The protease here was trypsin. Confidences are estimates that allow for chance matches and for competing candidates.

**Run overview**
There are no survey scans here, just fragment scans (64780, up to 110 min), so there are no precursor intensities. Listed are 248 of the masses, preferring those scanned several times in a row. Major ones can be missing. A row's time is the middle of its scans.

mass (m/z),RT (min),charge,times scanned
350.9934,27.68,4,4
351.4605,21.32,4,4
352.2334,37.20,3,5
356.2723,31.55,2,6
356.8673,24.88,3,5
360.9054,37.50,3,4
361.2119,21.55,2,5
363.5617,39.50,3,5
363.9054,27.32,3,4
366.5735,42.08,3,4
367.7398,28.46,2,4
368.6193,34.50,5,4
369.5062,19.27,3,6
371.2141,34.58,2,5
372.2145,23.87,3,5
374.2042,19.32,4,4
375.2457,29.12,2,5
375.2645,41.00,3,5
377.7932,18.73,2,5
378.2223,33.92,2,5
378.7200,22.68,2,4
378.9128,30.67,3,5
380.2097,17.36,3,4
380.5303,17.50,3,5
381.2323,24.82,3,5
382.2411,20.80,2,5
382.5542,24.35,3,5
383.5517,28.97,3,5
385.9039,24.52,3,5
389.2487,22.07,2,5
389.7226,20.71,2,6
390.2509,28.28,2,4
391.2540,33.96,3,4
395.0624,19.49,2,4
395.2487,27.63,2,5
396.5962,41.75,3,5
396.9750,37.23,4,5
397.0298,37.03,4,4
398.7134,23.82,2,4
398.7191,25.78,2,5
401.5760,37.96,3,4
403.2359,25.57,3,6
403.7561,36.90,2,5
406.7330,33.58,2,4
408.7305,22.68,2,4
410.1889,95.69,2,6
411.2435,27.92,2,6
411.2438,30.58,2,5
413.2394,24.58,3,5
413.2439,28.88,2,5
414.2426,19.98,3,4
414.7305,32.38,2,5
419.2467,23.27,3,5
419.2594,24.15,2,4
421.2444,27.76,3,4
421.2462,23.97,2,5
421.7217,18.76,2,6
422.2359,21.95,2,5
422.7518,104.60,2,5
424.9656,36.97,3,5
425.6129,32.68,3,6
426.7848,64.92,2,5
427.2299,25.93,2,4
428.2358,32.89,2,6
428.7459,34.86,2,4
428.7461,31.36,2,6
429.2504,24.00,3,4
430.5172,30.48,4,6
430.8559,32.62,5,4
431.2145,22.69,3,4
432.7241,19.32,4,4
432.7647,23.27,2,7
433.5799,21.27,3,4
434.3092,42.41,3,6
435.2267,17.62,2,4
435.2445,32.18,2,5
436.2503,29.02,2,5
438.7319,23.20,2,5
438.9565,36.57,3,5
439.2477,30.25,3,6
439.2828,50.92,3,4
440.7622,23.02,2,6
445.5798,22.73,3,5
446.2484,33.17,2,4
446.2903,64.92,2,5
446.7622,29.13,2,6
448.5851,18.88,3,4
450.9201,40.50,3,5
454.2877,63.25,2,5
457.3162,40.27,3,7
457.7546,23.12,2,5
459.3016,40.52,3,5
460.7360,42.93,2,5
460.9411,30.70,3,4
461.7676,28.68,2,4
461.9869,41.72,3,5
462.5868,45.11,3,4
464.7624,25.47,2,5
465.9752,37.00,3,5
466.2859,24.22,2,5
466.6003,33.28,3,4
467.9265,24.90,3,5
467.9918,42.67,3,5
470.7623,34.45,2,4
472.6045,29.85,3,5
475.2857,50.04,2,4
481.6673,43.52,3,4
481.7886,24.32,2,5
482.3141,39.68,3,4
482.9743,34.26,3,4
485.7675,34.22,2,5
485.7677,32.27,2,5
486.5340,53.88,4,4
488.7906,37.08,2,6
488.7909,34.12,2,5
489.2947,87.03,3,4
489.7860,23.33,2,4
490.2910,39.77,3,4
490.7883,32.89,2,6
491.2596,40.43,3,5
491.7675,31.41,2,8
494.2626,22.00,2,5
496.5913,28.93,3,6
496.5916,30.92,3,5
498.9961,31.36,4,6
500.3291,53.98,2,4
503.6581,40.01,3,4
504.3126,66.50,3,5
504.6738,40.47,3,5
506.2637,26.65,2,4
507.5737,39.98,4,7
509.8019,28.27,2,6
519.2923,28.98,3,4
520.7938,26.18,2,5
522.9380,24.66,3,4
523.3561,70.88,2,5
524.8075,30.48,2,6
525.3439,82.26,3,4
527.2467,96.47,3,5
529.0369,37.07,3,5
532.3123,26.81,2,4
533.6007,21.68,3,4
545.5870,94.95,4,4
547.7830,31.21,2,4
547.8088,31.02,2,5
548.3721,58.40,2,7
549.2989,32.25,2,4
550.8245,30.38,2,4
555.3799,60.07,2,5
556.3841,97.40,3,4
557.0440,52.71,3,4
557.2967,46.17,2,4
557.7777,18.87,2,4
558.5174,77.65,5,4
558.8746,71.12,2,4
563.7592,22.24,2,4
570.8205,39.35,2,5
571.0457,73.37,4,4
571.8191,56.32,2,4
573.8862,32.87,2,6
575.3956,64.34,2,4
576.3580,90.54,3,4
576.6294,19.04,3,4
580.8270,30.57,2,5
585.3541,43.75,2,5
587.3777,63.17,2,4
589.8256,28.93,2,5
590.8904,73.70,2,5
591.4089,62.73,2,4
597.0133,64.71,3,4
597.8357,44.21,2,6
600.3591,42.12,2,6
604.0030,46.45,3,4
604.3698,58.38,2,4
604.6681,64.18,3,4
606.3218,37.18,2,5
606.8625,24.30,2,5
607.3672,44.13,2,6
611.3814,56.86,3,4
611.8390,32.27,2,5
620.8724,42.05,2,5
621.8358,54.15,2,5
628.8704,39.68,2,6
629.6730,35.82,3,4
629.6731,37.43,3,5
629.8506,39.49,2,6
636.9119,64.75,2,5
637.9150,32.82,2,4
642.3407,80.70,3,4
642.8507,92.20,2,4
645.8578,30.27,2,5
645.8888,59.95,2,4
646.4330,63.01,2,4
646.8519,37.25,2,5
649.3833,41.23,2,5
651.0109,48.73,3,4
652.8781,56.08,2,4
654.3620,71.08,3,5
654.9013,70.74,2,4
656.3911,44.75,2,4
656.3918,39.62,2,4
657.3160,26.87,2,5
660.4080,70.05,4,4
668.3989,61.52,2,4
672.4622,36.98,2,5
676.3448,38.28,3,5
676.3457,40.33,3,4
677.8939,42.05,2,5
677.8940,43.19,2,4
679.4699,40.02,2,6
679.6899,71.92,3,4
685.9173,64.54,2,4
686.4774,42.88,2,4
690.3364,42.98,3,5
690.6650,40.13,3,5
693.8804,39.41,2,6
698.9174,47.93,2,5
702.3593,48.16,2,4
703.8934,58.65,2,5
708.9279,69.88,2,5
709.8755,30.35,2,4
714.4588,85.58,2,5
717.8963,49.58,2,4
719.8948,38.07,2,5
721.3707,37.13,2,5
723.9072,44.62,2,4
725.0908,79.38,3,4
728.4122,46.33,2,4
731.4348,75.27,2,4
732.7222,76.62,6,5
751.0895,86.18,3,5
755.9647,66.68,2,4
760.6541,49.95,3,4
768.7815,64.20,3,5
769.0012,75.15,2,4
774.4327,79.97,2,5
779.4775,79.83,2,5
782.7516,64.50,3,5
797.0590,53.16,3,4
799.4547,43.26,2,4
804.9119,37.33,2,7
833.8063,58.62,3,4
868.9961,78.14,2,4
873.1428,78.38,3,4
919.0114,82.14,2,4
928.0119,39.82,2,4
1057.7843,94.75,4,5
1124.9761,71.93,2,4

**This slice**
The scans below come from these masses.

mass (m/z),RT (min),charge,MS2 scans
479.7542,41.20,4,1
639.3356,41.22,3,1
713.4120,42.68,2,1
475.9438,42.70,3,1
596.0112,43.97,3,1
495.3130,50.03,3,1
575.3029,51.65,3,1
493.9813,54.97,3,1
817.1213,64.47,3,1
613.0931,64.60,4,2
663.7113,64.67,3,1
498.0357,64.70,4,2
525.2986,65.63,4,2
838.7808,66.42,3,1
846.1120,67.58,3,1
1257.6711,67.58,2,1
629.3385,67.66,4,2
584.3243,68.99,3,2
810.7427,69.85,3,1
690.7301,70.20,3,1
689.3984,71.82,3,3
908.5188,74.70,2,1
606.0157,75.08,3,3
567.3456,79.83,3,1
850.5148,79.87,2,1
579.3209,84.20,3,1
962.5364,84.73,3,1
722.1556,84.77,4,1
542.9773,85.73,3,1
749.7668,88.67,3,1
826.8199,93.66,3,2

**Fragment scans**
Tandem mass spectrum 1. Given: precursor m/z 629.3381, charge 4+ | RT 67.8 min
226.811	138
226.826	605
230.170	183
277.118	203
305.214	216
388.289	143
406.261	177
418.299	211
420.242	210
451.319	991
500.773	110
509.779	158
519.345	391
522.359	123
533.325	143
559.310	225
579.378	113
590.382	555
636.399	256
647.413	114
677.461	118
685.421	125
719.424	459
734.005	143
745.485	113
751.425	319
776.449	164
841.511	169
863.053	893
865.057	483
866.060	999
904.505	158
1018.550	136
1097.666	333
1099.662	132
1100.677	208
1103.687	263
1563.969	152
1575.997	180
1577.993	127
Sequence: [TMTpro]-TLAEGQNVEFEIQDGQK[TMTpro] (confident, 99%)
Annotation:
m/z 451.32: y1 +K[TMTpro]
m/z 579.38: y2 +Q
m/z 636.40: y3 +G
m/z 751.43: y4 +D
m/z 406.26: b1 +[TMTpro]-T
m/z 519.35: b2 +L
m/z 590.38: b3 +A
m/z 719.42: b4 +E
m/z 776.45: b5 +G
m/z 904.51: b6 +Q
m/z 1018.55: b7 +N
m/z 305.21: cleaved tag

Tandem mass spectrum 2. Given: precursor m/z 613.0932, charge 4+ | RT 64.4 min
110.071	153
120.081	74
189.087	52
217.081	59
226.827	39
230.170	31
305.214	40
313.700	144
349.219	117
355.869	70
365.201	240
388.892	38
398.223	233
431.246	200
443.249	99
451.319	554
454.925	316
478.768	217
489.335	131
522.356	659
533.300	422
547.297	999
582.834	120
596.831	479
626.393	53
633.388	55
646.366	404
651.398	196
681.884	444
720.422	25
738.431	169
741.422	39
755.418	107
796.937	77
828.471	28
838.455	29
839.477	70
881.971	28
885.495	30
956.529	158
Sequence: [TMTpro]-LAHAMGAHVVAFTTSEAK[TMTpro] (confident, 99%)
Annotation:
m/z 451.32: y1 +K[TMTpro]
m/z 522.36: y2 +A
m/z 651.40: y3 +E
m/z 738.43: y4 +S
m/z 839.48: y5 +T
m/z 489.34: b2 +[TMTpro]-LA
m/z 626.39: b3 +H
m/z 313.70: b3^2
m/z 349.22: b4^2 +A
m/z 828.47: b5 +M
m/z 885.50: b6 +G
m/z 443.25: b6^2
m/z 956.53: b7 +A
m/z 478.77: b7^2
m/z 547.30: b8^2 +H
m/z 365.20: b8^3
m/z 596.83: b9^2 +V
m/z 398.22: b9^3
m/z 646.37: b10^2 +V
m/z 431.25: b10^3
m/z 681.88: b11^2 +A
m/z 454.93: b11^3
m/z 755.42: b12^2 +F
m/z 633.39: y3-18
m/z 720.42: y4-18
m/z 796.94: b13-18^2
m/z 189.09: int TS
m/z 217.08: int SE
m/z 110.07: immonium H
m/z 120.08: immonium F
m/z 305.21: cleaved tag

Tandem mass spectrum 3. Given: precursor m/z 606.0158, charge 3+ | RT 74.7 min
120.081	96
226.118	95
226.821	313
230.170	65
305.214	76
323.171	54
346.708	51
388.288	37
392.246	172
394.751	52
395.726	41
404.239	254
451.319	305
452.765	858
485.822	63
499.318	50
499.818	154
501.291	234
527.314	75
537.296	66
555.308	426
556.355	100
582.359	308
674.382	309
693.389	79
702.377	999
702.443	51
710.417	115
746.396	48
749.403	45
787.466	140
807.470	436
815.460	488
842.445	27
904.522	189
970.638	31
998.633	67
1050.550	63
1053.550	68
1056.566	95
Sequence: [TMTpro]-SYFIPPPQMK[TMTpro] (confident, 99%)
Annotation:
m/z 451.32: y1 +K[TMTpro]
m/z 582.36: y2 +M
m/z 710.42: y3 +Q
m/z 807.47: y4 +P
m/z 404.24: y4^2
m/z 904.52: y5 +P
m/z 452.77: y5^2
m/z 501.29: y6^2 +P
m/z 392.25: b1 +[TMTpro]-S
m/z 555.31: b2 +Y
m/z 702.38: b3 +F
m/z 815.46: b4 +I
m/z 693.39: y3-17
m/z 395.73: y4-17^2
m/z 537.30: b2-18
m/z 527.31: a2
m/z 674.38: a3
m/z 787.47: a4
m/z 226.12: int PQ
m/z 323.17: int PPQ
m/z 120.08: immonium F
m/z 305.21: cleaved tag

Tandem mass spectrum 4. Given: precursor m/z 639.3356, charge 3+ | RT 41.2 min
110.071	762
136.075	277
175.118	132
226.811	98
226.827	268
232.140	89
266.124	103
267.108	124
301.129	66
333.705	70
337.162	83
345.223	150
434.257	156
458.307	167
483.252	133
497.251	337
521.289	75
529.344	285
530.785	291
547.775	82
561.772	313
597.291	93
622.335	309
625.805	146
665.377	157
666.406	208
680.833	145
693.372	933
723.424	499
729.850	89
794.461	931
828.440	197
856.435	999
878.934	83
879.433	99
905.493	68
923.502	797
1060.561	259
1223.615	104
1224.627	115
Sequence: [TMTpro]-ESTAYHEAGHAIIGR (confident, 99%)
Annotation:
m/z 175.12: y1 +R
m/z 232.14: y2 +G
m/z 345.22: y3 +I
m/z 458.31: y4 +I
m/z 529.34: y5 +A
m/z 666.41: y6 +H
m/z 333.71: y6^2
m/z 723.42: y7 +G
m/z 794.46: y8 +A
m/z 923.50: y9 +E
m/z 1060.56: y10 +H
m/z 530.79: y10^2
m/z 1223.62: y11 +Y
m/z 434.26: b1 +[TMTpro]-E
m/z 521.29: b2 +S
m/z 622.34: b3 +T
m/z 693.37: b4 +A
m/z 856.44: b5 +Y
m/z 497.25: b6^2 +H
m/z 561.77: b7^2 +E
m/z 597.29: b8^2 +A
m/z 625.81: b9^2 +G
m/z 729.85: b11^2 +HA
m/z 905.49: y9-18
m/z 665.38: a4
m/z 828.44: a5
m/z 266.12: int AGH
m/z 267.11: int HE
m/z 301.13: int YH
m/z 337.16: int AGHA
m/z 110.07: immonium H
m/z 136.08: immonium Y
m/z 1224.63: y11 M+1

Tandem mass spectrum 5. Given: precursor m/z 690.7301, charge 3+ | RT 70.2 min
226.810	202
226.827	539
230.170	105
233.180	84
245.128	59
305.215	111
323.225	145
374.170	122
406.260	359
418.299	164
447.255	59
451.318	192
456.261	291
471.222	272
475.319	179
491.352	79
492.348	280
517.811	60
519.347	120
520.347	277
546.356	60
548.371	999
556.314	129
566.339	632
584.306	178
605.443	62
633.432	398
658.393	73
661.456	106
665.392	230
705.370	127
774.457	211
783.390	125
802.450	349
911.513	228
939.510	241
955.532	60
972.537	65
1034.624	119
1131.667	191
Sequence: [TMTpro]-LGW[Trp->Kynurenin]HHPPFEIPK[TMTpro] (probable, 90%)
Annotation:
m/z 451.32: y1 +K[TMTpro]
m/z 548.37: y2 +P
m/z 661.46: y3 +I
m/z 1034.62: y6 +PFE
m/z 517.81: y6^2
m/z 1131.67: y7 +P
m/z 566.34: y7^2
m/z 418.30: b1 +[TMTpro]-L
m/z 475.32: b2 +G
m/z 665.39: b3 +W[Trp->Kynurenin]
m/z 802.45: b4 +H
m/z 939.51: b5 +H
m/z 705.37: b9^2
m/z 774.46: a4
m/z 911.51: a5
m/z 245.13: int PF
m/z 374.17: int PFE
m/z 471.22: int PPFE
m/z 584.31: int PPFEI
m/z 305.22: cleaved tag

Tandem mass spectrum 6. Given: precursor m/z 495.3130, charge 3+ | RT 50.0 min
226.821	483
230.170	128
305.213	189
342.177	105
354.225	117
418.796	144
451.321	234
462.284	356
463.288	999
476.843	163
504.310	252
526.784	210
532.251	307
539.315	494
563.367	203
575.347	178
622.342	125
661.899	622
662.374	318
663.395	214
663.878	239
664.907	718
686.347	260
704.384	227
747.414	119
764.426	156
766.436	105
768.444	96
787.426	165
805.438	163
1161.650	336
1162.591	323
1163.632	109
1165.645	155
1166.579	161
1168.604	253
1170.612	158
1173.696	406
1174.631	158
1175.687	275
Sequence: [TMTpro]-K[TMTpro]VVW[Trp->Kynurenin]PSR (possible, 40%); else anything else (possible, 60%)
Annotation:
m/z 747.41: y6
m/z 418.80: b2^2 +[TMTpro]-K[TMTpro]V
m/z 563.37: b4^2 +VW[Trp->Kynurenin]
m/z 342.18: y3-17
m/z 532.25: y4-17
m/z 305.21: cleaved tag

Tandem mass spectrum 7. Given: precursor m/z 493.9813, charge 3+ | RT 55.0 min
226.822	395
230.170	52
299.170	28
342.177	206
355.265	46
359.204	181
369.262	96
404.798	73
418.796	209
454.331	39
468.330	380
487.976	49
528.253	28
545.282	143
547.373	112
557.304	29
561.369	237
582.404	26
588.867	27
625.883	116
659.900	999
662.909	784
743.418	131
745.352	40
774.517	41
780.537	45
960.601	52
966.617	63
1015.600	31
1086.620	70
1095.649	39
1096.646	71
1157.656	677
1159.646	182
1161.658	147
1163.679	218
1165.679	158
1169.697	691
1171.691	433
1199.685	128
Sequence: [TMTpro]-K[TMTpro]VVWPSR (probable, 95%)
Annotation:
m/z 359.20: y3 +PSR
m/z 545.28: y4 +W
m/z 743.42: y6 +VV
m/z 369.26: b1^2 +[TMTpro]-K[TMTpro]
m/z 418.80: b2^2 +V
m/z 468.33: b3^2 +V
m/z 561.37: b4^2 +W
m/z 342.18: y3-17
m/z 528.25: y4-17
m/z 487.98: precursor-18^3

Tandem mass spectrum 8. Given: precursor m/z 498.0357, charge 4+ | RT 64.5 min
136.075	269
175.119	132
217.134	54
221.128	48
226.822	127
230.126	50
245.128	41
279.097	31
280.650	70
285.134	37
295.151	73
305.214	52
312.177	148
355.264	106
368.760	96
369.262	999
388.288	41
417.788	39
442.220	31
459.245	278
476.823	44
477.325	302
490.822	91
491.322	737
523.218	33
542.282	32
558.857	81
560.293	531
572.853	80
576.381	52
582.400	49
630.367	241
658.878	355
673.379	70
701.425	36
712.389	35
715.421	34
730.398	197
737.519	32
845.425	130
Sequence: [TMTpro]-K[TMTpro]PFYDGLTFHR (confident, 99%)
Annotation:
m/z 175.12: y1 +R
m/z 312.18: y2 +H
m/z 459.25: y3 +F
m/z 230.13: y3^2
m/z 560.29: y4 +T
m/z 280.65: y4^2
m/z 673.38: y5 +L
m/z 730.40: y6 +G
m/z 845.43: y7 +D
m/z 737.52: b1 +[TMTpro]-K[TMTpro]
m/z 369.26: b1^2
m/z 417.79: b2^2 +P
m/z 491.32: b3^2 +F
m/z 572.85: b4^2 +Y
m/z 630.37: b5^2 +D
m/z 658.88: b6^2 +G
m/z 715.42: b7^2 +L
m/z 295.15: y2-17
m/z 442.22: y3-17
m/z 542.28: y4-18
m/z 712.39: y6-18
m/z 217.13: int PF-28
m/z 245.13: int PF
m/z 279.10: int YD
m/z 285.13: int FH
m/z 523.22: int PFYD
m/z 136.08: immonium Y
m/z 305.21: cleaved tag

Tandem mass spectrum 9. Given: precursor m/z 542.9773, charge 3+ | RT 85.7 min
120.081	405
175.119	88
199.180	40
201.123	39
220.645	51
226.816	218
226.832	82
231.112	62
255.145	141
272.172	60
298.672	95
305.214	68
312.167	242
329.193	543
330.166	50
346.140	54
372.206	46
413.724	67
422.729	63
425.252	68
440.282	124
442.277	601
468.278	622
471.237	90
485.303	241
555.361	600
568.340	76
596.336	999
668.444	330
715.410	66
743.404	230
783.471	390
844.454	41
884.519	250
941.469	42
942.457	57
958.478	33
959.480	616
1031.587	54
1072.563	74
Sequence: [TMTpro]-YQFTDILLGPR (confident, 99%)
Annotation:
m/z 175.12: y1 +R
m/z 272.17: y2 +P
m/z 329.19: y3 +G
m/z 442.28: y4 +L
m/z 555.36: y5 +L
m/z 668.44: y6 +I
m/z 783.47: y7 +D
m/z 884.52: y8 +T
m/z 1031.59: y9 +F
m/z 468.28: b1 +[TMTpro]-Y
m/z 596.34: b2 +Q
m/z 743.40: b3 +F
m/z 844.45: b4 +T
m/z 959.48: b5 +D
m/z 1072.56: b6 +I
m/z 255.15: y2-17
m/z 312.17: y3-17
m/z 425.25: y4-17
m/z 941.47: b5-18
m/z 942.46: b5-17
m/z 440.28: a1
m/z 568.34: a2
m/z 715.41: a3
m/z 330.17: int TDI
m/z 120.08: immonium F
m/z 305.21: cleaved tag

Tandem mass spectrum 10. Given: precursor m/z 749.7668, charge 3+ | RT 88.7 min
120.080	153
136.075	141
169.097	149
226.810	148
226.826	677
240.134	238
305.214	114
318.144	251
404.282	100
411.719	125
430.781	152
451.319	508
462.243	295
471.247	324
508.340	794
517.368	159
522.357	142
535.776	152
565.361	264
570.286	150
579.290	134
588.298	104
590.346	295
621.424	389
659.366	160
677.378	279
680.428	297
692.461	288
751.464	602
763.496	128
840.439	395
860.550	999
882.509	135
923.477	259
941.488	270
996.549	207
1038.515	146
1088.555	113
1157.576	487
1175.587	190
Sequence: [TMTpro]-DGISYTFSIVPAALGK[TMTpro] (confident, 99%)
Annotation:
m/z 451.32: y1 +K[TMTpro]
m/z 508.34: y2 +G
m/z 621.42: y3 +L
m/z 692.46: y4 +A
m/z 763.50: y5 +A
m/z 860.55: y6 +P
m/z 430.78: y6^2
m/z 590.35: b3 +[TMTpro]-DGI
m/z 677.38: b4 +S
m/z 840.44: b5 +Y
m/z 941.49: b6 +T
m/z 1088.56: b7 +F
m/z 1175.59: b8 +S
m/z 659.37: b4-18
m/z 923.48: b6-18
m/z 1157.58: b8-18
m/z 169.10: int PA
m/z 240.13: int PAA
m/z 120.08: immonium F
m/z 136.08: immonium Y
m/z 305.21: cleaved tag

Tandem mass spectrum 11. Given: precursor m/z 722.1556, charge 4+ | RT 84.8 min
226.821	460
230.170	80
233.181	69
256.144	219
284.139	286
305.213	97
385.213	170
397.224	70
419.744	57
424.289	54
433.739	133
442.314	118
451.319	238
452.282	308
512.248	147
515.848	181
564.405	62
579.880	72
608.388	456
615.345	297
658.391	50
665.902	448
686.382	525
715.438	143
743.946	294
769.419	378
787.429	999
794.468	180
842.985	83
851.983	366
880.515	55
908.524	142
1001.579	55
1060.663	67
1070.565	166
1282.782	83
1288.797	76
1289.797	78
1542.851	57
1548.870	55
Sequence: [TMTpro]-FYATPWLDTGVDGQFK[TMTpro]K[TMTpro] (confident, 99%)
Annotation:
m/z 451.32: y1 +K[TMTpro]
m/z 442.31: y2^2 +K[TMTpro]
m/z 515.85: y3^2 +F
m/z 579.88: y4^2 +Q
m/z 608.39: y5^2 +G
m/z 665.90: y6^2 +D
m/z 715.44: y7^2 +V
m/z 743.95: y8^2 +G
m/z 794.47: y9^2 +T
m/z 851.98: y10^2 +D
m/z 908.52: y11^2 +L
m/z 452.28: b1 +[TMTpro]-F
m/z 615.35: b2 +Y
m/z 686.38: b3 +A
m/z 787.43: b4 +T
m/z 1070.57: b6 +PW
m/z 842.99: y10-18^2
m/z 769.42: b4-18
m/z 424.29: a1
m/z 658.39: a3
m/z 256.14: int PW-28
m/z 284.14: int PW
m/z 397.22: int PWL
m/z 512.25: int PWLD
m/z 305.21: cleaved tag

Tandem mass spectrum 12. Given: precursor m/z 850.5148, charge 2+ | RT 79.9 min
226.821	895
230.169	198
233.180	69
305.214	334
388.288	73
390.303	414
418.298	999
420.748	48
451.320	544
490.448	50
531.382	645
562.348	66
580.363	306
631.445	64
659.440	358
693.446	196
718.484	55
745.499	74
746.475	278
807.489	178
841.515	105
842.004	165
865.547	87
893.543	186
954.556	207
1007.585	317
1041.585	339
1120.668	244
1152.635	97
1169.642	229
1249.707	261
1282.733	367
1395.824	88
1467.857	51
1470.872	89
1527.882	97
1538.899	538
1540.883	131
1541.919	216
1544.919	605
Sequence: [TMTpro]-IIQSFNLEK[TMTpro] (confident, 99%)
Annotation:
m/z 451.32: y1 +K[TMTpro]
m/z 580.36: y2 +E
m/z 693.45: y3 +L
m/z 807.49: y4 +N
m/z 954.56: y5 +F
m/z 1041.59: y6 +S
m/z 1169.64: y7 +Q
m/z 1282.73: y8 +I
m/z 418.30: b1 +[TMTpro]-I
m/z 531.38: b2 +I
m/z 659.44: b3 +Q
m/z 746.48: b4 +S
m/z 893.54: b5 +F
m/z 1007.59: b6 +N
m/z 1120.67: b7 +L
m/z 1249.71: b8 +E
m/z 562.35: y2-18
m/z 390.30: a1
m/z 631.45: a3
m/z 865.55: a5
m/z 841.52: precursor-18^2
m/z 842.00: precursor-17^2
m/z 305.21: cleaved tag

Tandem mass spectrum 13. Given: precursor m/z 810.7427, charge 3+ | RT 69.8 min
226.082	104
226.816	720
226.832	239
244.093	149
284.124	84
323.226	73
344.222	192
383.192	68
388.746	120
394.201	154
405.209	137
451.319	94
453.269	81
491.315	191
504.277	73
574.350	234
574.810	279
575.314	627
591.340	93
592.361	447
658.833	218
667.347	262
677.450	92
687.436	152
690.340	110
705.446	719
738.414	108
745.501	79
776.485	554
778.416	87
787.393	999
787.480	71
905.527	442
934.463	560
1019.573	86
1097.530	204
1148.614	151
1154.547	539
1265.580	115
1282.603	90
Sequence: [TMTpro]-SVTLAENEQGYFPDAVTER (confident, 99%)
Annotation:
m/z 405.21: y3 +TER
m/z 504.28: y4 +V
m/z 575.31: y5 +A
m/z 690.34: y6 +D
m/z 787.39: y7 +P
m/z 394.20: y7^2
m/z 934.46: y8 +F
m/z 1097.53: y9 +Y
m/z 1154.55: y10 +G
m/z 1282.60: y11 +Q
m/z 491.32: b2 +[TMTpro]-SV
m/z 592.36: b3 +T
m/z 705.45: b4 +L
m/z 776.49: b5 +A
m/z 905.53: b6 +E
m/z 1019.57: b7 +N
m/z 1148.61: b8 +E
m/z 1265.58: y11-17
m/z 574.35: b3-18
m/z 687.44: b4-18
m/z 677.45: a4
m/z 226.08: int EN-18
m/z 244.09: int EN
m/z 284.12: int PDA
m/z 383.19: int PDAV

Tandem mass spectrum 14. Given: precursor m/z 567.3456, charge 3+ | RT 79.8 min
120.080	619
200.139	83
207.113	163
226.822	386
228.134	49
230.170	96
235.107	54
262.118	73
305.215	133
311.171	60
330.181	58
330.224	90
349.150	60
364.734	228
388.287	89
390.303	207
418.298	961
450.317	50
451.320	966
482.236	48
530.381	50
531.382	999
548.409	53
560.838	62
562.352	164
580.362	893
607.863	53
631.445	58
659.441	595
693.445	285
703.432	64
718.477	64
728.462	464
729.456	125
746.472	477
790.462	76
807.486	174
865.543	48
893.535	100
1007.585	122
The same neutral mass as scan 12, in a different charge state and at about the same time. The peaks in common include scan 12's b3, b4, b5, b6, y1, y2, y3 and y4.
Sequence: [TMTpro]-IIQSFNLEK[TMTpro] (confident, 99%)
Annotation:
m/z 451.32: y1 +K[TMTpro]
m/z 580.36: y2 +E
m/z 693.45: y3 +L
m/z 807.49: y4 +N
m/z 418.30: b1 +[TMTpro]-I
m/z 531.38: b2 +I
m/z 659.44: b3 +Q
m/z 746.47: b4 +S
m/z 893.54: b5 +F
m/z 1007.59: b6 +N
m/z 562.35: y2-18
m/z 790.46: y4-17
m/z 728.46: b4-18
m/z 390.30: a1
m/z 631.45: a3
m/z 718.48: a4
m/z 865.54: a5
m/z 200.14: int NL-28
m/z 207.11: int SF-28
m/z 228.13: int NL
m/z 235.11: int SF
m/z 262.12: int FN
m/z 349.15: int SFN
m/z 120.08: immonium F
m/z 305.22: cleaved tag

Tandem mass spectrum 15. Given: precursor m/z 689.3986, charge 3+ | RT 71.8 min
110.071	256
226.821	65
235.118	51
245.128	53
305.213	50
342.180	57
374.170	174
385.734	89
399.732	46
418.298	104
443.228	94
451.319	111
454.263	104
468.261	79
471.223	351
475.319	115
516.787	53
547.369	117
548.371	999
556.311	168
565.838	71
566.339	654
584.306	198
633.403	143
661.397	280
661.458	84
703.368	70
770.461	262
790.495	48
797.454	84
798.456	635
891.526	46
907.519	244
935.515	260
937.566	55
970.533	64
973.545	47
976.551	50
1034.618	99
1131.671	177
Against scan 5, this peptide measures about 3.99 Da lighter. Shared peaks include scan 5's b1, b2, y1, y2, y3, y6, y7 and y7^2. Shifted by that mass, divided by the ion's charge: scan 5's b3 to 661.40, b4 to 798.46, b5 to 935.52, b9^2 to 703.37.
Sequence: [TMTpro]-LGWHHPPFEIPK[TMTpro] (confident, 99%)
Annotation:
m/z 451.32: y1 +K[TMTpro]
m/z 548.37: y2 +P
m/z 661.46: y3 +I
m/z 790.50: y4 +E
m/z 937.57: y5 +F
m/z 1034.62: y6 +P
m/z 1131.67: y7 +P
m/z 566.34: y7^2
m/z 418.30: b1 +[TMTpro]-L
m/z 475.32: b2 +G
m/z 661.40: b3 +W
m/z 798.46: b4 +H
m/z 399.73: b4^2
m/z 935.52: b5 +H
m/z 468.26: b5^2
m/z 516.79: b6^2 +P
m/z 703.37: b9^2 +PFE
m/z 556.31: b7-18^2
m/z 633.40: a3
m/z 770.46: a4
m/z 907.52: a5
m/z 235.12: int HP
m/z 245.13: int PF
m/z 342.18: int PPF
m/z 374.17: int PFE
m/z 471.22: int PPFE
m/z 584.31: int PPFEI
m/z 110.07: immonium H
m/z 305.21: cleaved tag

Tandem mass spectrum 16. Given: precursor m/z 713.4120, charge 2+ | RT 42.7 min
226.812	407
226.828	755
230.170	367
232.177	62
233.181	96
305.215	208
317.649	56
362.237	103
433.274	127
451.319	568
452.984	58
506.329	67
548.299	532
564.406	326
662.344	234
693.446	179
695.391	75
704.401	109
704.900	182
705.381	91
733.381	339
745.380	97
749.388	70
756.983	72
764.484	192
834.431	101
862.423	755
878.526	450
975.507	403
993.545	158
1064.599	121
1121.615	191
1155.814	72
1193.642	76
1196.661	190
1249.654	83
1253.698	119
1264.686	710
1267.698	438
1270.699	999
Sequence: [TMTpro]-GADNAEIK[TMTpro] (confident, 99%)
Annotation:
m/z 451.32: y1 +K[TMTpro]
m/z 564.41: y2 +I
m/z 693.45: y3 +E
m/z 764.48: y4 +A
m/z 878.53: y5 +N
m/z 993.55: y6 +D
m/z 1064.60: y7 +A
m/z 362.24: b1 +[TMTpro]-G
m/z 433.27: b2 +A
m/z 548.30: b3 +D
m/z 662.34: b4 +N
m/z 733.38: b5 +A
m/z 862.42: b6 +E
m/z 975.51: b7 +I
m/z 705.38: a5
m/z 834.43: a6
m/z 704.40: precursor-18^2
m/z 704.90: precursor-17^2
m/z 305.22: cleaved tag

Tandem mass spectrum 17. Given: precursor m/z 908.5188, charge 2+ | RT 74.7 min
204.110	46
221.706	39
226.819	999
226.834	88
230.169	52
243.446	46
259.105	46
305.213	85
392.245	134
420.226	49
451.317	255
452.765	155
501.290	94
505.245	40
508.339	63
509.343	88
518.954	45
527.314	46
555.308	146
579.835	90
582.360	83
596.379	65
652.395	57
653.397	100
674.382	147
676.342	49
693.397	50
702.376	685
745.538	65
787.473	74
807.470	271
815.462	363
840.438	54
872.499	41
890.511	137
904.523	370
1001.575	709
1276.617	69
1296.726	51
The same neutral mass as scan 3, in a different charge state and at about the same time. Shared peaks include scan 3's b3, b4, y1, y2, y4, y5, y5^2 and y6^2.
Sequence: [TMTpro]-SYFIPPPQMK[TMTpro] (confident, 99%)
Annotation:
m/z 451.32: y1 +K[TMTpro]
m/z 582.36: y2 +M
m/z 807.47: y4 +PQ
m/z 904.52: y5 +P
m/z 452.77: y5^2
m/z 1001.58: y6 +P
m/z 501.29: y6^2
m/z 392.25: b1 +[TMTpro]-S
m/z 555.31: b2 +Y
m/z 702.38: b3 +F
m/z 815.46: b4 +I
m/z 693.40: y3-17
m/z 527.31: a2
m/z 674.38: a3
m/z 420.23: int PPPQ
m/z 305.21: cleaved tag

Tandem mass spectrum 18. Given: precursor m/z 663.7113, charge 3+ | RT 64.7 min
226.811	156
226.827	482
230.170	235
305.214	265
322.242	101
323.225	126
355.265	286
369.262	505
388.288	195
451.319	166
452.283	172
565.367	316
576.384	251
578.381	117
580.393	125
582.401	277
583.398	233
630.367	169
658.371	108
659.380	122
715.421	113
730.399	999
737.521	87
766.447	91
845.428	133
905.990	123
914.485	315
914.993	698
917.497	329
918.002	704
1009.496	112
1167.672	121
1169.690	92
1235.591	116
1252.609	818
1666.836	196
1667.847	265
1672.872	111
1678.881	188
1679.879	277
The same neutral mass as scan 8, at another charge and at about the same time. The peaks in common include that scan's b1, b1^2, b5^2, b7^2, y6 and y7.
Sequence: [TMTpro]-K[TMTpro]PFYDGLTFHR (probable, 90%)
Annotation:
m/z 730.40: y6
m/z 845.43: y7 +D
m/z 1252.61: y10 +PFY
m/z 737.52: b1 +[TMTpro]-K[TMTpro]
m/z 369.26: b1^2
m/z 630.37: b5^2
m/z 715.42: b7^2 +GL
m/z 1235.59: y10-17
m/z 305.21: cleaved tag

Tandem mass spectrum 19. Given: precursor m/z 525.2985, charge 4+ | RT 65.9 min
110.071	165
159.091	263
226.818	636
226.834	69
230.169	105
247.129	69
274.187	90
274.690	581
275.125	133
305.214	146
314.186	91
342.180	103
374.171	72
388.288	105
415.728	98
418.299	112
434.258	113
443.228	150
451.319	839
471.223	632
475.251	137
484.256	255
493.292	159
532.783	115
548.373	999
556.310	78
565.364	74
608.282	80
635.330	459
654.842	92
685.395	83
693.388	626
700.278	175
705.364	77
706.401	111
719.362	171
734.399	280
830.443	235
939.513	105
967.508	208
Against scan 15, the neutral mass is about 31.99 Da heavier. The peaks in common include scan 15's b1, y1 and y2. Moved by the same mass, divided by the ion's charge: that scan's b3 to 693.39, b4 to 830.44, b4^2 to 415.73, b5 to 967.51, b5^2 to 484.26.
Sequence: [TMTpro]-LGW[Dioxidation]HHPPFEIPK[TMTpro] (probable, 90%)
Annotation:
m/z 451.32: y1 +K[TMTpro]
m/z 548.37: y2 +P
m/z 274.69: y2^2
m/z 418.30: b1 +[TMTpro]-L
m/z 693.39: b3 +GW[Dioxidation]
m/z 830.44: b4 +H
m/z 415.73: b4^2
m/z 967.51: b5 +H
m/z 484.26: b5^2
m/z 532.78: b6^2 +P
m/z 654.84: b8^2 +PF
m/z 719.36: b9^2 +E
m/z 475.25: b5-18^2
m/z 939.51: a5
m/z 247.13: int HH-28
m/z 275.13: int HH
m/z 342.18: int PPF
m/z 374.17: int PFE
m/z 471.22: int PPFE
m/z 110.07: immonium H
m/z 159.09: immonium W
m/z 305.21: cleaved tag

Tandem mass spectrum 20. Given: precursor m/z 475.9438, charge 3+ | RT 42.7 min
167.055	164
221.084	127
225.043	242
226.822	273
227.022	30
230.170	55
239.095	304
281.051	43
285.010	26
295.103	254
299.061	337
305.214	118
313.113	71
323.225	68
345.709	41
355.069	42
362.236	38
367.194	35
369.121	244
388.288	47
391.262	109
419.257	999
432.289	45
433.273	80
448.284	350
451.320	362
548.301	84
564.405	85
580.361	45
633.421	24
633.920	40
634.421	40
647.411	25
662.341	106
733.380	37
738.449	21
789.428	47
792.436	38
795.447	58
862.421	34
Same neutral mass as scan 16, at another charge and at about the same time. Recurring here: scan 16's b1, b2, b3, b4, b5, b6, y1 and y2.
Sequence: [TMTpro]-GADNAEIK[TMTpro] (confident, 99%)
Annotation:
m/z 451.32: y1 +K[TMTpro]
m/z 564.41: y2 +I
m/z 362.24: b1 +[TMTpro]-G
m/z 433.27: b2 +A
m/z 548.30: b3 +D
m/z 662.34: b4 +N
m/z 733.38: b5 +A
m/z 862.42: b6 +E
m/z 305.21: cleaved tag

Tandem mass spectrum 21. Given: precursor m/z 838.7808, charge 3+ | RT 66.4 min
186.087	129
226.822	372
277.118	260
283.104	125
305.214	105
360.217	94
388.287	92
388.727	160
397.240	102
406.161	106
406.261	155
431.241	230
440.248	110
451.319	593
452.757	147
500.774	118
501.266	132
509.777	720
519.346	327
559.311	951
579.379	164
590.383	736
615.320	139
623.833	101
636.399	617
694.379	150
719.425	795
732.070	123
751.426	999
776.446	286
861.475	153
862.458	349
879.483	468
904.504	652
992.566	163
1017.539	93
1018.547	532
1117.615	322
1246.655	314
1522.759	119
The same neutral mass as scan 1, in a different charge state. Recurring here: that scan's b4, b5, b6, b7, y1, y2, y3 and y4.
Sequence: [TMTpro]-TLAEGQNVEFEIQDGQK[TMTpro] (confident, 99%)
Annotation:
m/z 451.32: y1 +K[TMTpro]
m/z 579.38: y2 +Q
m/z 636.40: y3 +G
m/z 751.43: y4 +D
m/z 879.48: y5 +Q
m/z 440.25: y5^2
m/z 992.57: y6 +I
m/z 406.26: b1 +[TMTpro]-T
m/z 519.35: b2 +L
m/z 590.38: b3 +A
m/z 719.43: b4 +E
m/z 776.45: b5 +G
m/z 904.50: b6 +Q
m/z 1018.55: b7 +N
m/z 1117.62: b8 +V
m/z 1246.66: b9 +E
m/z 1522.76: b11 +FE
m/z 861.48: y5-18
m/z 862.46: y5-17
m/z 431.24: y5-18^2
m/z 186.09: int GQ
m/z 277.12: int EF
m/z 406.16: int EFE
m/z 305.21: cleaved tag

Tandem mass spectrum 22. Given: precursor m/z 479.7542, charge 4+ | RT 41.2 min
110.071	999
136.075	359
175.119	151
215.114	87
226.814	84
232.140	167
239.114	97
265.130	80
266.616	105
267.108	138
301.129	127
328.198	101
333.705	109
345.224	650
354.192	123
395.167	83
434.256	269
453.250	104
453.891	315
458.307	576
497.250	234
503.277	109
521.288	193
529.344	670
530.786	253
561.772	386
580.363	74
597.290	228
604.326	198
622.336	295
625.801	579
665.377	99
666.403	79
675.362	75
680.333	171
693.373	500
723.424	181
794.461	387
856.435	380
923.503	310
The same neutral mass as scan 4, in a different charge state and at about the same time. Shared peaks include scan 4's y4, y5, y6, y6^2, y7, y8, y9 and y10^2.
Sequence: [TMTpro]-ESTAYHEAGHAIIGR (confident, 99%)
Annotation:
m/z 175.12: y1 +R
m/z 232.14: y2 +G
m/z 345.22: y3 +I
m/z 458.31: y4 +I
m/z 529.34: y5 +A
m/z 666.40: y6 +H
m/z 333.71: y6^2
m/z 723.42: y7 +G
m/z 794.46: y8 +A
m/z 923.50: y9 +E
m/z 530.79: y10^2 +H
m/z 354.19: y10^3
m/z 434.26: b1 +[TMTpro]-E
m/z 521.29: b2 +S
m/z 622.34: b3 +T
m/z 693.37: b4 +A
m/z 856.44: b5 +Y
m/z 497.25: b6^2 +H
m/z 561.77: b7^2 +E
m/z 597.29: b8^2 +A
m/z 625.80: b9^2 +G
m/z 215.11: y2-17
m/z 328.20: y3-17
m/z 453.25: y9-18^2
m/z 503.28: b2-18
m/z 604.33: b3-18
m/z 675.36: b4-18
m/z 665.38: a4
m/z 239.11: int HE-28
m/z 267.11: int HE
m/z 301.13: int YH
m/z 395.17: int HEAG
m/z 110.07: immonium H
m/z 136.08: immonium Y

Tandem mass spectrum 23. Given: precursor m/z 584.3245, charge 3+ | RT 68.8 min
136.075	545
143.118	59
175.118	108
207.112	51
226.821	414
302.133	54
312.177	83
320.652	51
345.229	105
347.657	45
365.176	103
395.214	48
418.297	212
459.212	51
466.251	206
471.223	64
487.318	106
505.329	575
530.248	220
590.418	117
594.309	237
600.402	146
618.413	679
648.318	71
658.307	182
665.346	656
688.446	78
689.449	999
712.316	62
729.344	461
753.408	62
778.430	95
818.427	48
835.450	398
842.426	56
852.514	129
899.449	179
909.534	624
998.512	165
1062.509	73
Sequence: [TMTpro]-LSIAYGIAQAM[Oxidation]HR (confident, 99%)
Annotation:
m/z 175.12: y1 +R
m/z 312.18: y2 +H
m/z 459.21: y3 +M[Oxidation]
m/z 530.25: y4 +A
m/z 658.31: y5 +Q
m/z 729.34: y6 +A
m/z 365.18: y6^2
m/z 842.43: y7 +I
m/z 899.45: y8 +G
m/z 1062.51: y9 +Y
m/z 418.30: b1 +[TMTpro]-L
m/z 505.33: b2 +S
m/z 618.41: b3 +I
m/z 689.45: b4 +A
m/z 852.51: b5 +Y
m/z 909.53: b6 +G
m/z 395.21: y3-64
m/z 466.25: y4-64
m/z 594.31: y5-64
m/z 665.35: y6-64
m/z 712.32: y6-17
m/z 778.43: y7-64
m/z 835.45: y8-64
m/z 998.51: y9-64
m/z 487.32: b2-18
m/z 600.40: b3-18
m/z 590.42: a3
m/z 136.08: immonium Y

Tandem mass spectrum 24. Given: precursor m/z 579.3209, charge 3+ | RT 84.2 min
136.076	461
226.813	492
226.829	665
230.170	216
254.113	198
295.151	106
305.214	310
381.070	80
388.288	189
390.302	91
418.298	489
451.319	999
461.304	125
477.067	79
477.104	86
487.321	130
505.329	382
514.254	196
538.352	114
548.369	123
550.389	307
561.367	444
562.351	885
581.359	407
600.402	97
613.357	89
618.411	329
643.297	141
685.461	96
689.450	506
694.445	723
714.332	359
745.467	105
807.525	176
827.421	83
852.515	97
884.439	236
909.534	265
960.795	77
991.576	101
Relative to scan 23, the neutral mass is about 15.01 Da lighter. Shared peaks include that scan's b1, b2, b3, b4, b5 and b6. Shifted by that mass: scan 23's y5 to 643.30, y6 to 714.33, y7 to 827.42, y8 to 884.44.
Sequence: [TMTpro]-LSIAYGIAQ[Deamidated]AMHR (confident, 99%)
Annotation:
m/z 514.25: y4
m/z 643.30: y5 +Q[Deamidated]
m/z 714.33: y6 +A
m/z 827.42: y7 +I
m/z 884.44: y8 +G
m/z 418.30: b1 +[TMTpro]-L
m/z 505.33: b2 +S
m/z 618.41: b3 +I
m/z 689.45: b4 +A
m/z 852.52: b5 +Y
m/z 909.53: b6 +G
m/z 295.15: y2-17
m/z 487.32: b2-18
m/z 600.40: b3-18
m/z 390.30: a1
m/z 136.08: immonium Y
m/z 305.21: cleaved tag

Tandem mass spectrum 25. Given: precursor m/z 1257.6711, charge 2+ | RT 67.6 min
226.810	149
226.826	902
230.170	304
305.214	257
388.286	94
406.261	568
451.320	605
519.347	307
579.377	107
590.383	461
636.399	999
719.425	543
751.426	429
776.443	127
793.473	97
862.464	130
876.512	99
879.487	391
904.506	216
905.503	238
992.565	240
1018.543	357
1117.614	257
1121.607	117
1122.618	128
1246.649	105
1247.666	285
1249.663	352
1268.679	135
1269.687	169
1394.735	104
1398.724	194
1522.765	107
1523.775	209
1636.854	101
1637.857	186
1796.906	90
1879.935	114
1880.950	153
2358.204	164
Same neutral mass as scan 1, at another charge and at about the same time. Recurring here: that scan's b4, b5, b6, b7, y1, y2, y3 and y4.
Sequence: [TMTpro]-TLAEGQNVEFEIQDGQK[TMTpro] (confident, 99%)
Annotation:
m/z 451.32: y1 +K[TMTpro]
m/z 579.38: y2 +Q
m/z 636.40: y3 +G
m/z 751.43: y4 +D
m/z 879.49: y5 +Q
m/z 992.57: y6 +I
m/z 1121.61: y7 +E
m/z 1268.68: y8 +F
m/z 406.26: b1 +[TMTpro]-T
m/z 519.35: b2 +L
m/z 590.38: b3 +A
m/z 719.43: b4 +E
m/z 776.44: b5 +G
m/z 904.51: b6 +Q
m/z 1018.54: b7 +N
m/z 1117.61: b8 +V
m/z 1246.65: b9 +E
m/z 1522.77: b11 +FE
m/z 862.46: y5-17
m/z 876.51: a6
m/z 305.21: cleaved tag
m/z 905.50: b6 M+1
m/z 1122.62: y7 M+1
m/z 1269.69: y8 M+1

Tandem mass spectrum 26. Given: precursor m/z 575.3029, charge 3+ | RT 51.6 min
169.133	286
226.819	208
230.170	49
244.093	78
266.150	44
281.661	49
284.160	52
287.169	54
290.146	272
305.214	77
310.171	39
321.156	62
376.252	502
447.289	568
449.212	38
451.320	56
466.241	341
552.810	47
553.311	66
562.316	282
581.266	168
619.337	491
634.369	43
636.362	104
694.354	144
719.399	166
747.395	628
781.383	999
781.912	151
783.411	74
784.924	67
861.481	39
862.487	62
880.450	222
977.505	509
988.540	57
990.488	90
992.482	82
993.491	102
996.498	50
Sequence: [TMTpro]-AAN[Deamidated]GQPVSLDQYR (confident, 99%)
Annotation:
m/z 466.24: y3 +QYR
m/z 581.27: y4 +D
m/z 694.35: y5 +L
m/z 781.38: y6 +S
m/z 880.45: y7 +V
m/z 977.51: y8 +P
m/z 376.25: b1 +[TMTpro]-A
m/z 447.29: b2 +A
m/z 562.32: b3 +N[Deamidated]
m/z 619.34: b4 +G
m/z 747.40: b5 +Q
m/z 321.16: y2-17
m/z 449.21: y3-17
m/z 719.40: a5
m/z 244.09: int DQ
m/z 266.15: int PVS-18
m/z 284.16: int PVS
m/z 305.21: cleaved tag

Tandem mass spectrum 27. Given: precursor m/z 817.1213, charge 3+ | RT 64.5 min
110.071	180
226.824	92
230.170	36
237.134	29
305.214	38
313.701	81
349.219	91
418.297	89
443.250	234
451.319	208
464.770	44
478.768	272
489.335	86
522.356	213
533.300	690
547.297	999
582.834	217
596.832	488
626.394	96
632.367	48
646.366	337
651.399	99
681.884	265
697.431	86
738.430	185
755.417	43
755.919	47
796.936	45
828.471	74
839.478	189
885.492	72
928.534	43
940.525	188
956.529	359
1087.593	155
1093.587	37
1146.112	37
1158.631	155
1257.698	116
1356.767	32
Same neutral mass as scan 2, at another charge and at about the same time. Shared peaks include scan 2's b10^2, b11^2, b12^2, y1, y2, y3, y4 and y5.
Sequence: [TMTpro]-LAHAMGAHVVAFTTSEAK[TMTpro] (confident, 99%)
Annotation:
m/z 451.32: y1 +K[TMTpro]
m/z 522.36: y2 +A
m/z 651.40: y3 +E
m/z 738.43: y4 +S
m/z 839.48: y5 +T
m/z 940.53: y6 +T
m/z 1087.59: y7 +F
m/z 1158.63: y8 +A
m/z 1257.70: y9 +V
m/z 1356.77: y10 +V
m/z 418.30: b1 +[TMTpro]-L
m/z 489.34: b2 +A
m/z 626.39: b3 +H
m/z 313.70: b3^2
m/z 697.43: b4 +A
m/z 349.22: b4^2
m/z 828.47: b5 +M
m/z 885.49: b6 +G
m/z 443.25: b6^2
m/z 956.53: b7 +A
m/z 478.77: b7^2
m/z 1093.59: b8 +H
m/z 547.30: b8^2
m/z 596.83: b9^2 +V
m/z 646.37: b10^2 +V
m/z 681.88: b11^2 +A
m/z 755.42: b12^2 +F
m/z 796.94: b13-18^2
m/z 928.53: a7
m/z 237.13: int HV
m/z 110.07: immonium H
m/z 305.21: cleaved tag
m/z 755.92: b12^2 M+1

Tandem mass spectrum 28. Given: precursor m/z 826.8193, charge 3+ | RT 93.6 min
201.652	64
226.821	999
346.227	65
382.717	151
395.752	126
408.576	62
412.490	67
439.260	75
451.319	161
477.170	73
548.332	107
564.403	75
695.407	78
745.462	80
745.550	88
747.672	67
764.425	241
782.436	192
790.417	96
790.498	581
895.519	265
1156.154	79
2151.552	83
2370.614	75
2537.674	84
Sequence: [TMTpro]-TAAFSLPLLQNLDPELK[TMTpro] (probable, 90%)
Annotation:
m/z 451.32: y1 +K[TMTpro]
m/z 564.40: y2 +L
m/z 790.50: y4 +PE
m/z 395.75: y4^2
m/z 548.33: b3 +[TMTpro]-TAA
m/z 695.41: b4 +F
m/z 782.44: b5 +S
m/z 895.52: b6 +L
m/z 764.43: b5-18

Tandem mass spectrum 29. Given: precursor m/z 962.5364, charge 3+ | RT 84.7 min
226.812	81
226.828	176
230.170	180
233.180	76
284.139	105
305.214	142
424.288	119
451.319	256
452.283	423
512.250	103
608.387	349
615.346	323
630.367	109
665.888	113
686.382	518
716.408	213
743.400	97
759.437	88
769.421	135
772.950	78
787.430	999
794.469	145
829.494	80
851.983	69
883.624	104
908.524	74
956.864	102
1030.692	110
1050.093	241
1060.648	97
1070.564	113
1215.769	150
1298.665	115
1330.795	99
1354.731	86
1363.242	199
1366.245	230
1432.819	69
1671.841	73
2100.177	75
The same neutral mass as scan 11, at another charge and at about the same time. Recurring here: that scan's b3, b4, b6, y1, y5^2, y9^2, y10^2 and y11^2.
Sequence: [TMTpro]-FYATPWLDTGVDGQFK[TMTpro]K[TMTpro] (confident, 99%)
Annotation:
m/z 451.32: y1 +K[TMTpro]
m/z 883.62: y2 +K[TMTpro]
m/z 1030.69: y3 +F
m/z 1215.77: y5 +GQ
m/z 608.39: y5^2
m/z 1330.80: y6 +D
m/z 794.47: y9^2 +TGV
m/z 851.98: y10^2 +D
m/z 908.52: y11^2 +L
m/z 1050.09: y13^2 +PW
m/z 452.28: b1 +[TMTpro]-F
m/z 615.35: b2 +Y
m/z 686.38: b3 +A
m/z 787.43: b4 +T
m/z 1070.56: b6 +PW
m/z 1298.67: b8 +LD
m/z 769.42: b4-18
m/z 424.29: a1
m/z 759.44: a4
m/z 956.86: precursor-17^3
m/z 284.14: int PW
m/z 512.25: int PWLD
m/z 305.21: cleaved tag

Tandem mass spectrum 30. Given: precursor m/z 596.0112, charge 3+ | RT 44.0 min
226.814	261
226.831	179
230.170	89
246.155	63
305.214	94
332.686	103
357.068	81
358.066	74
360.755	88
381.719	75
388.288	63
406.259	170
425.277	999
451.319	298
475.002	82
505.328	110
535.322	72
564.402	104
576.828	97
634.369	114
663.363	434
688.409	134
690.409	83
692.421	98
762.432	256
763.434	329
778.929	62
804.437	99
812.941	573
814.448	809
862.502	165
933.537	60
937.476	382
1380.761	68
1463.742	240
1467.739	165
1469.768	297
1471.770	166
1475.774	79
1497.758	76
Sequence: [TMTpro]-TVETSDERLK[TMTpro] (confident, 99%)
Annotation:
m/z 451.32: y1 +K[TMTpro]
m/z 564.40: y2 +L
m/z 360.76: y3^2 +R
m/z 425.28: y4^2 +E
m/z 576.83: y7^2 +TSD
m/z 1380.76: y9 +VE
m/z 406.26: b1 +[TMTpro]-T
m/z 505.33: b2 +V
m/z 634.37: b3 +E
m/z 937.48: b6 +TSD
m/z 804.44: b5-18
m/z 305.21: cleaved tag

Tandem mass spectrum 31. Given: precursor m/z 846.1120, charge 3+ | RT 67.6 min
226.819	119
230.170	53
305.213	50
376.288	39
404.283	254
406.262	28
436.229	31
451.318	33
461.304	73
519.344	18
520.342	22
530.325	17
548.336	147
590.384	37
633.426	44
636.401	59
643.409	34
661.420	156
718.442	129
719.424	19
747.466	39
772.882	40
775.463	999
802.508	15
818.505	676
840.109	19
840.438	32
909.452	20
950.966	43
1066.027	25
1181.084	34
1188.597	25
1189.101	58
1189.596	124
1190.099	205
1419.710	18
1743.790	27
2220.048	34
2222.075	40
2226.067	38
Sequence: [TMTpro]-TLAEGQNVEFEIQDGQK[TMTpro] and a sodium ion in place of a proton (+21.982 Da), position not fixed by the fragments (possible, 40%); else anything else (possible, 60%)
Annotation:
m/z 451.32: y1 +K[TMTpro]
m/z 636.40: y3 +GQ
m/z 1419.71: y9
m/z 909.45: y13^2
m/z 1066.03: y16^2 +LAE
m/z 406.26: b1 +[TMTpro]-T
m/z 519.34: b2 +L
m/z 590.38: b3 +A
m/z 719.42: b4 +E
m/z 840.11: precursor-18^3
m/z 840.44: precursor-17^3
m/z 305.21: cleaved tag

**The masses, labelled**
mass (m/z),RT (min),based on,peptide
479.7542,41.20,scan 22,[TMTpro]-ESTAYHEAGHAIIGR
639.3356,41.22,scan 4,[TMTpro]-ESTAYHEAGHAIIGR
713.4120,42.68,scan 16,[TMTpro]-GADNAEIK[TMTpro]
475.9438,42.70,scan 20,[TMTpro]-GADNAEIK[TMTpro]
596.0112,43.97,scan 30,[TMTpro]-TVETSDERLK[TMTpro]
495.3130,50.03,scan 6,[TMTpro]-K[TMTpro]VVW[Trp->Kynurenin]PSR (only a guess)
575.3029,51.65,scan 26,[TMTpro]-AAN[Deamidated]GQPVSLDQYR
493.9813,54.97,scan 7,[TMTpro]-K[TMTpro]VVWPSR
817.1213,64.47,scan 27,[TMTpro]-LAHAMGAHVVAFTTSEAK[TMTpro]
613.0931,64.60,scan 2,[TMTpro]-LAHAMGAHVVAFTTSEAK[TMTpro]
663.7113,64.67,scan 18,[TMTpro]-K[TMTpro]PFYDGLTFHR
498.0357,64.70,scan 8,[TMTpro]-K[TMTpro]PFYDGLTFHR
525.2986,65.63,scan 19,[TMTpro]-LGW[Dioxidation]HHPPFEIPK[TMTpro]
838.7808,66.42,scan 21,[TMTpro]-TLAEGQNVEFEIQDGQK[TMTpro]
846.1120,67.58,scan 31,"[TMTpro]-TLAEGQNVEFEIQDGQK[TMTpro] and a sodium ion in place of a proton (+21.982 Da), position not fixed by the fragments (only a guess)"
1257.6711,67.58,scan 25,[TMTpro]-TLAEGQNVEFEIQDGQK[TMTpro]
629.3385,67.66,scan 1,[TMTpro]-TLAEGQNVEFEIQDGQK[TMTpro]
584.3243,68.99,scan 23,[TMTpro]-LSIAYGIAQAM[Oxidation]HR
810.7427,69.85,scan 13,[TMTpro]-SVTLAENEQGYFPDAVTER
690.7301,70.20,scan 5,[TMTpro]-LGW[Trp->Kynurenin]HHPPFEIPK[TMTpro]
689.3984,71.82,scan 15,[TMTpro]-LGWHHPPFEIPK[TMTpro]
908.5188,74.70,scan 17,[TMTpro]-SYFIPPPQMK[TMTpro]
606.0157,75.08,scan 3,[TMTpro]-SYFIPPPQMK[TMTpro]
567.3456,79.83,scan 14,[TMTpro]-IIQSFNLEK[TMTpro]
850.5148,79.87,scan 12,[TMTpro]-IIQSFNLEK[TMTpro]
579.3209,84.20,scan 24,[TMTpro]-LSIAYGIAQ[Deamidated]AMHR
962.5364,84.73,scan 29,[TMTpro]-FYATPWLDTGVDGQFK[TMTpro]K[TMTpro]
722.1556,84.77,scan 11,[TMTpro]-FYATPWLDTGVDGQFK[TMTpro]K[TMTpro]
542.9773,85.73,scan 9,[TMTpro]-YQFTDILLGPR
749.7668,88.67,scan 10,[TMTpro]-DGISYTFSIVPAALGK[TMTpro]
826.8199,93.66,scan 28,[TMTpro]-TAAFSLPLLQNLDPELK[TMTpro]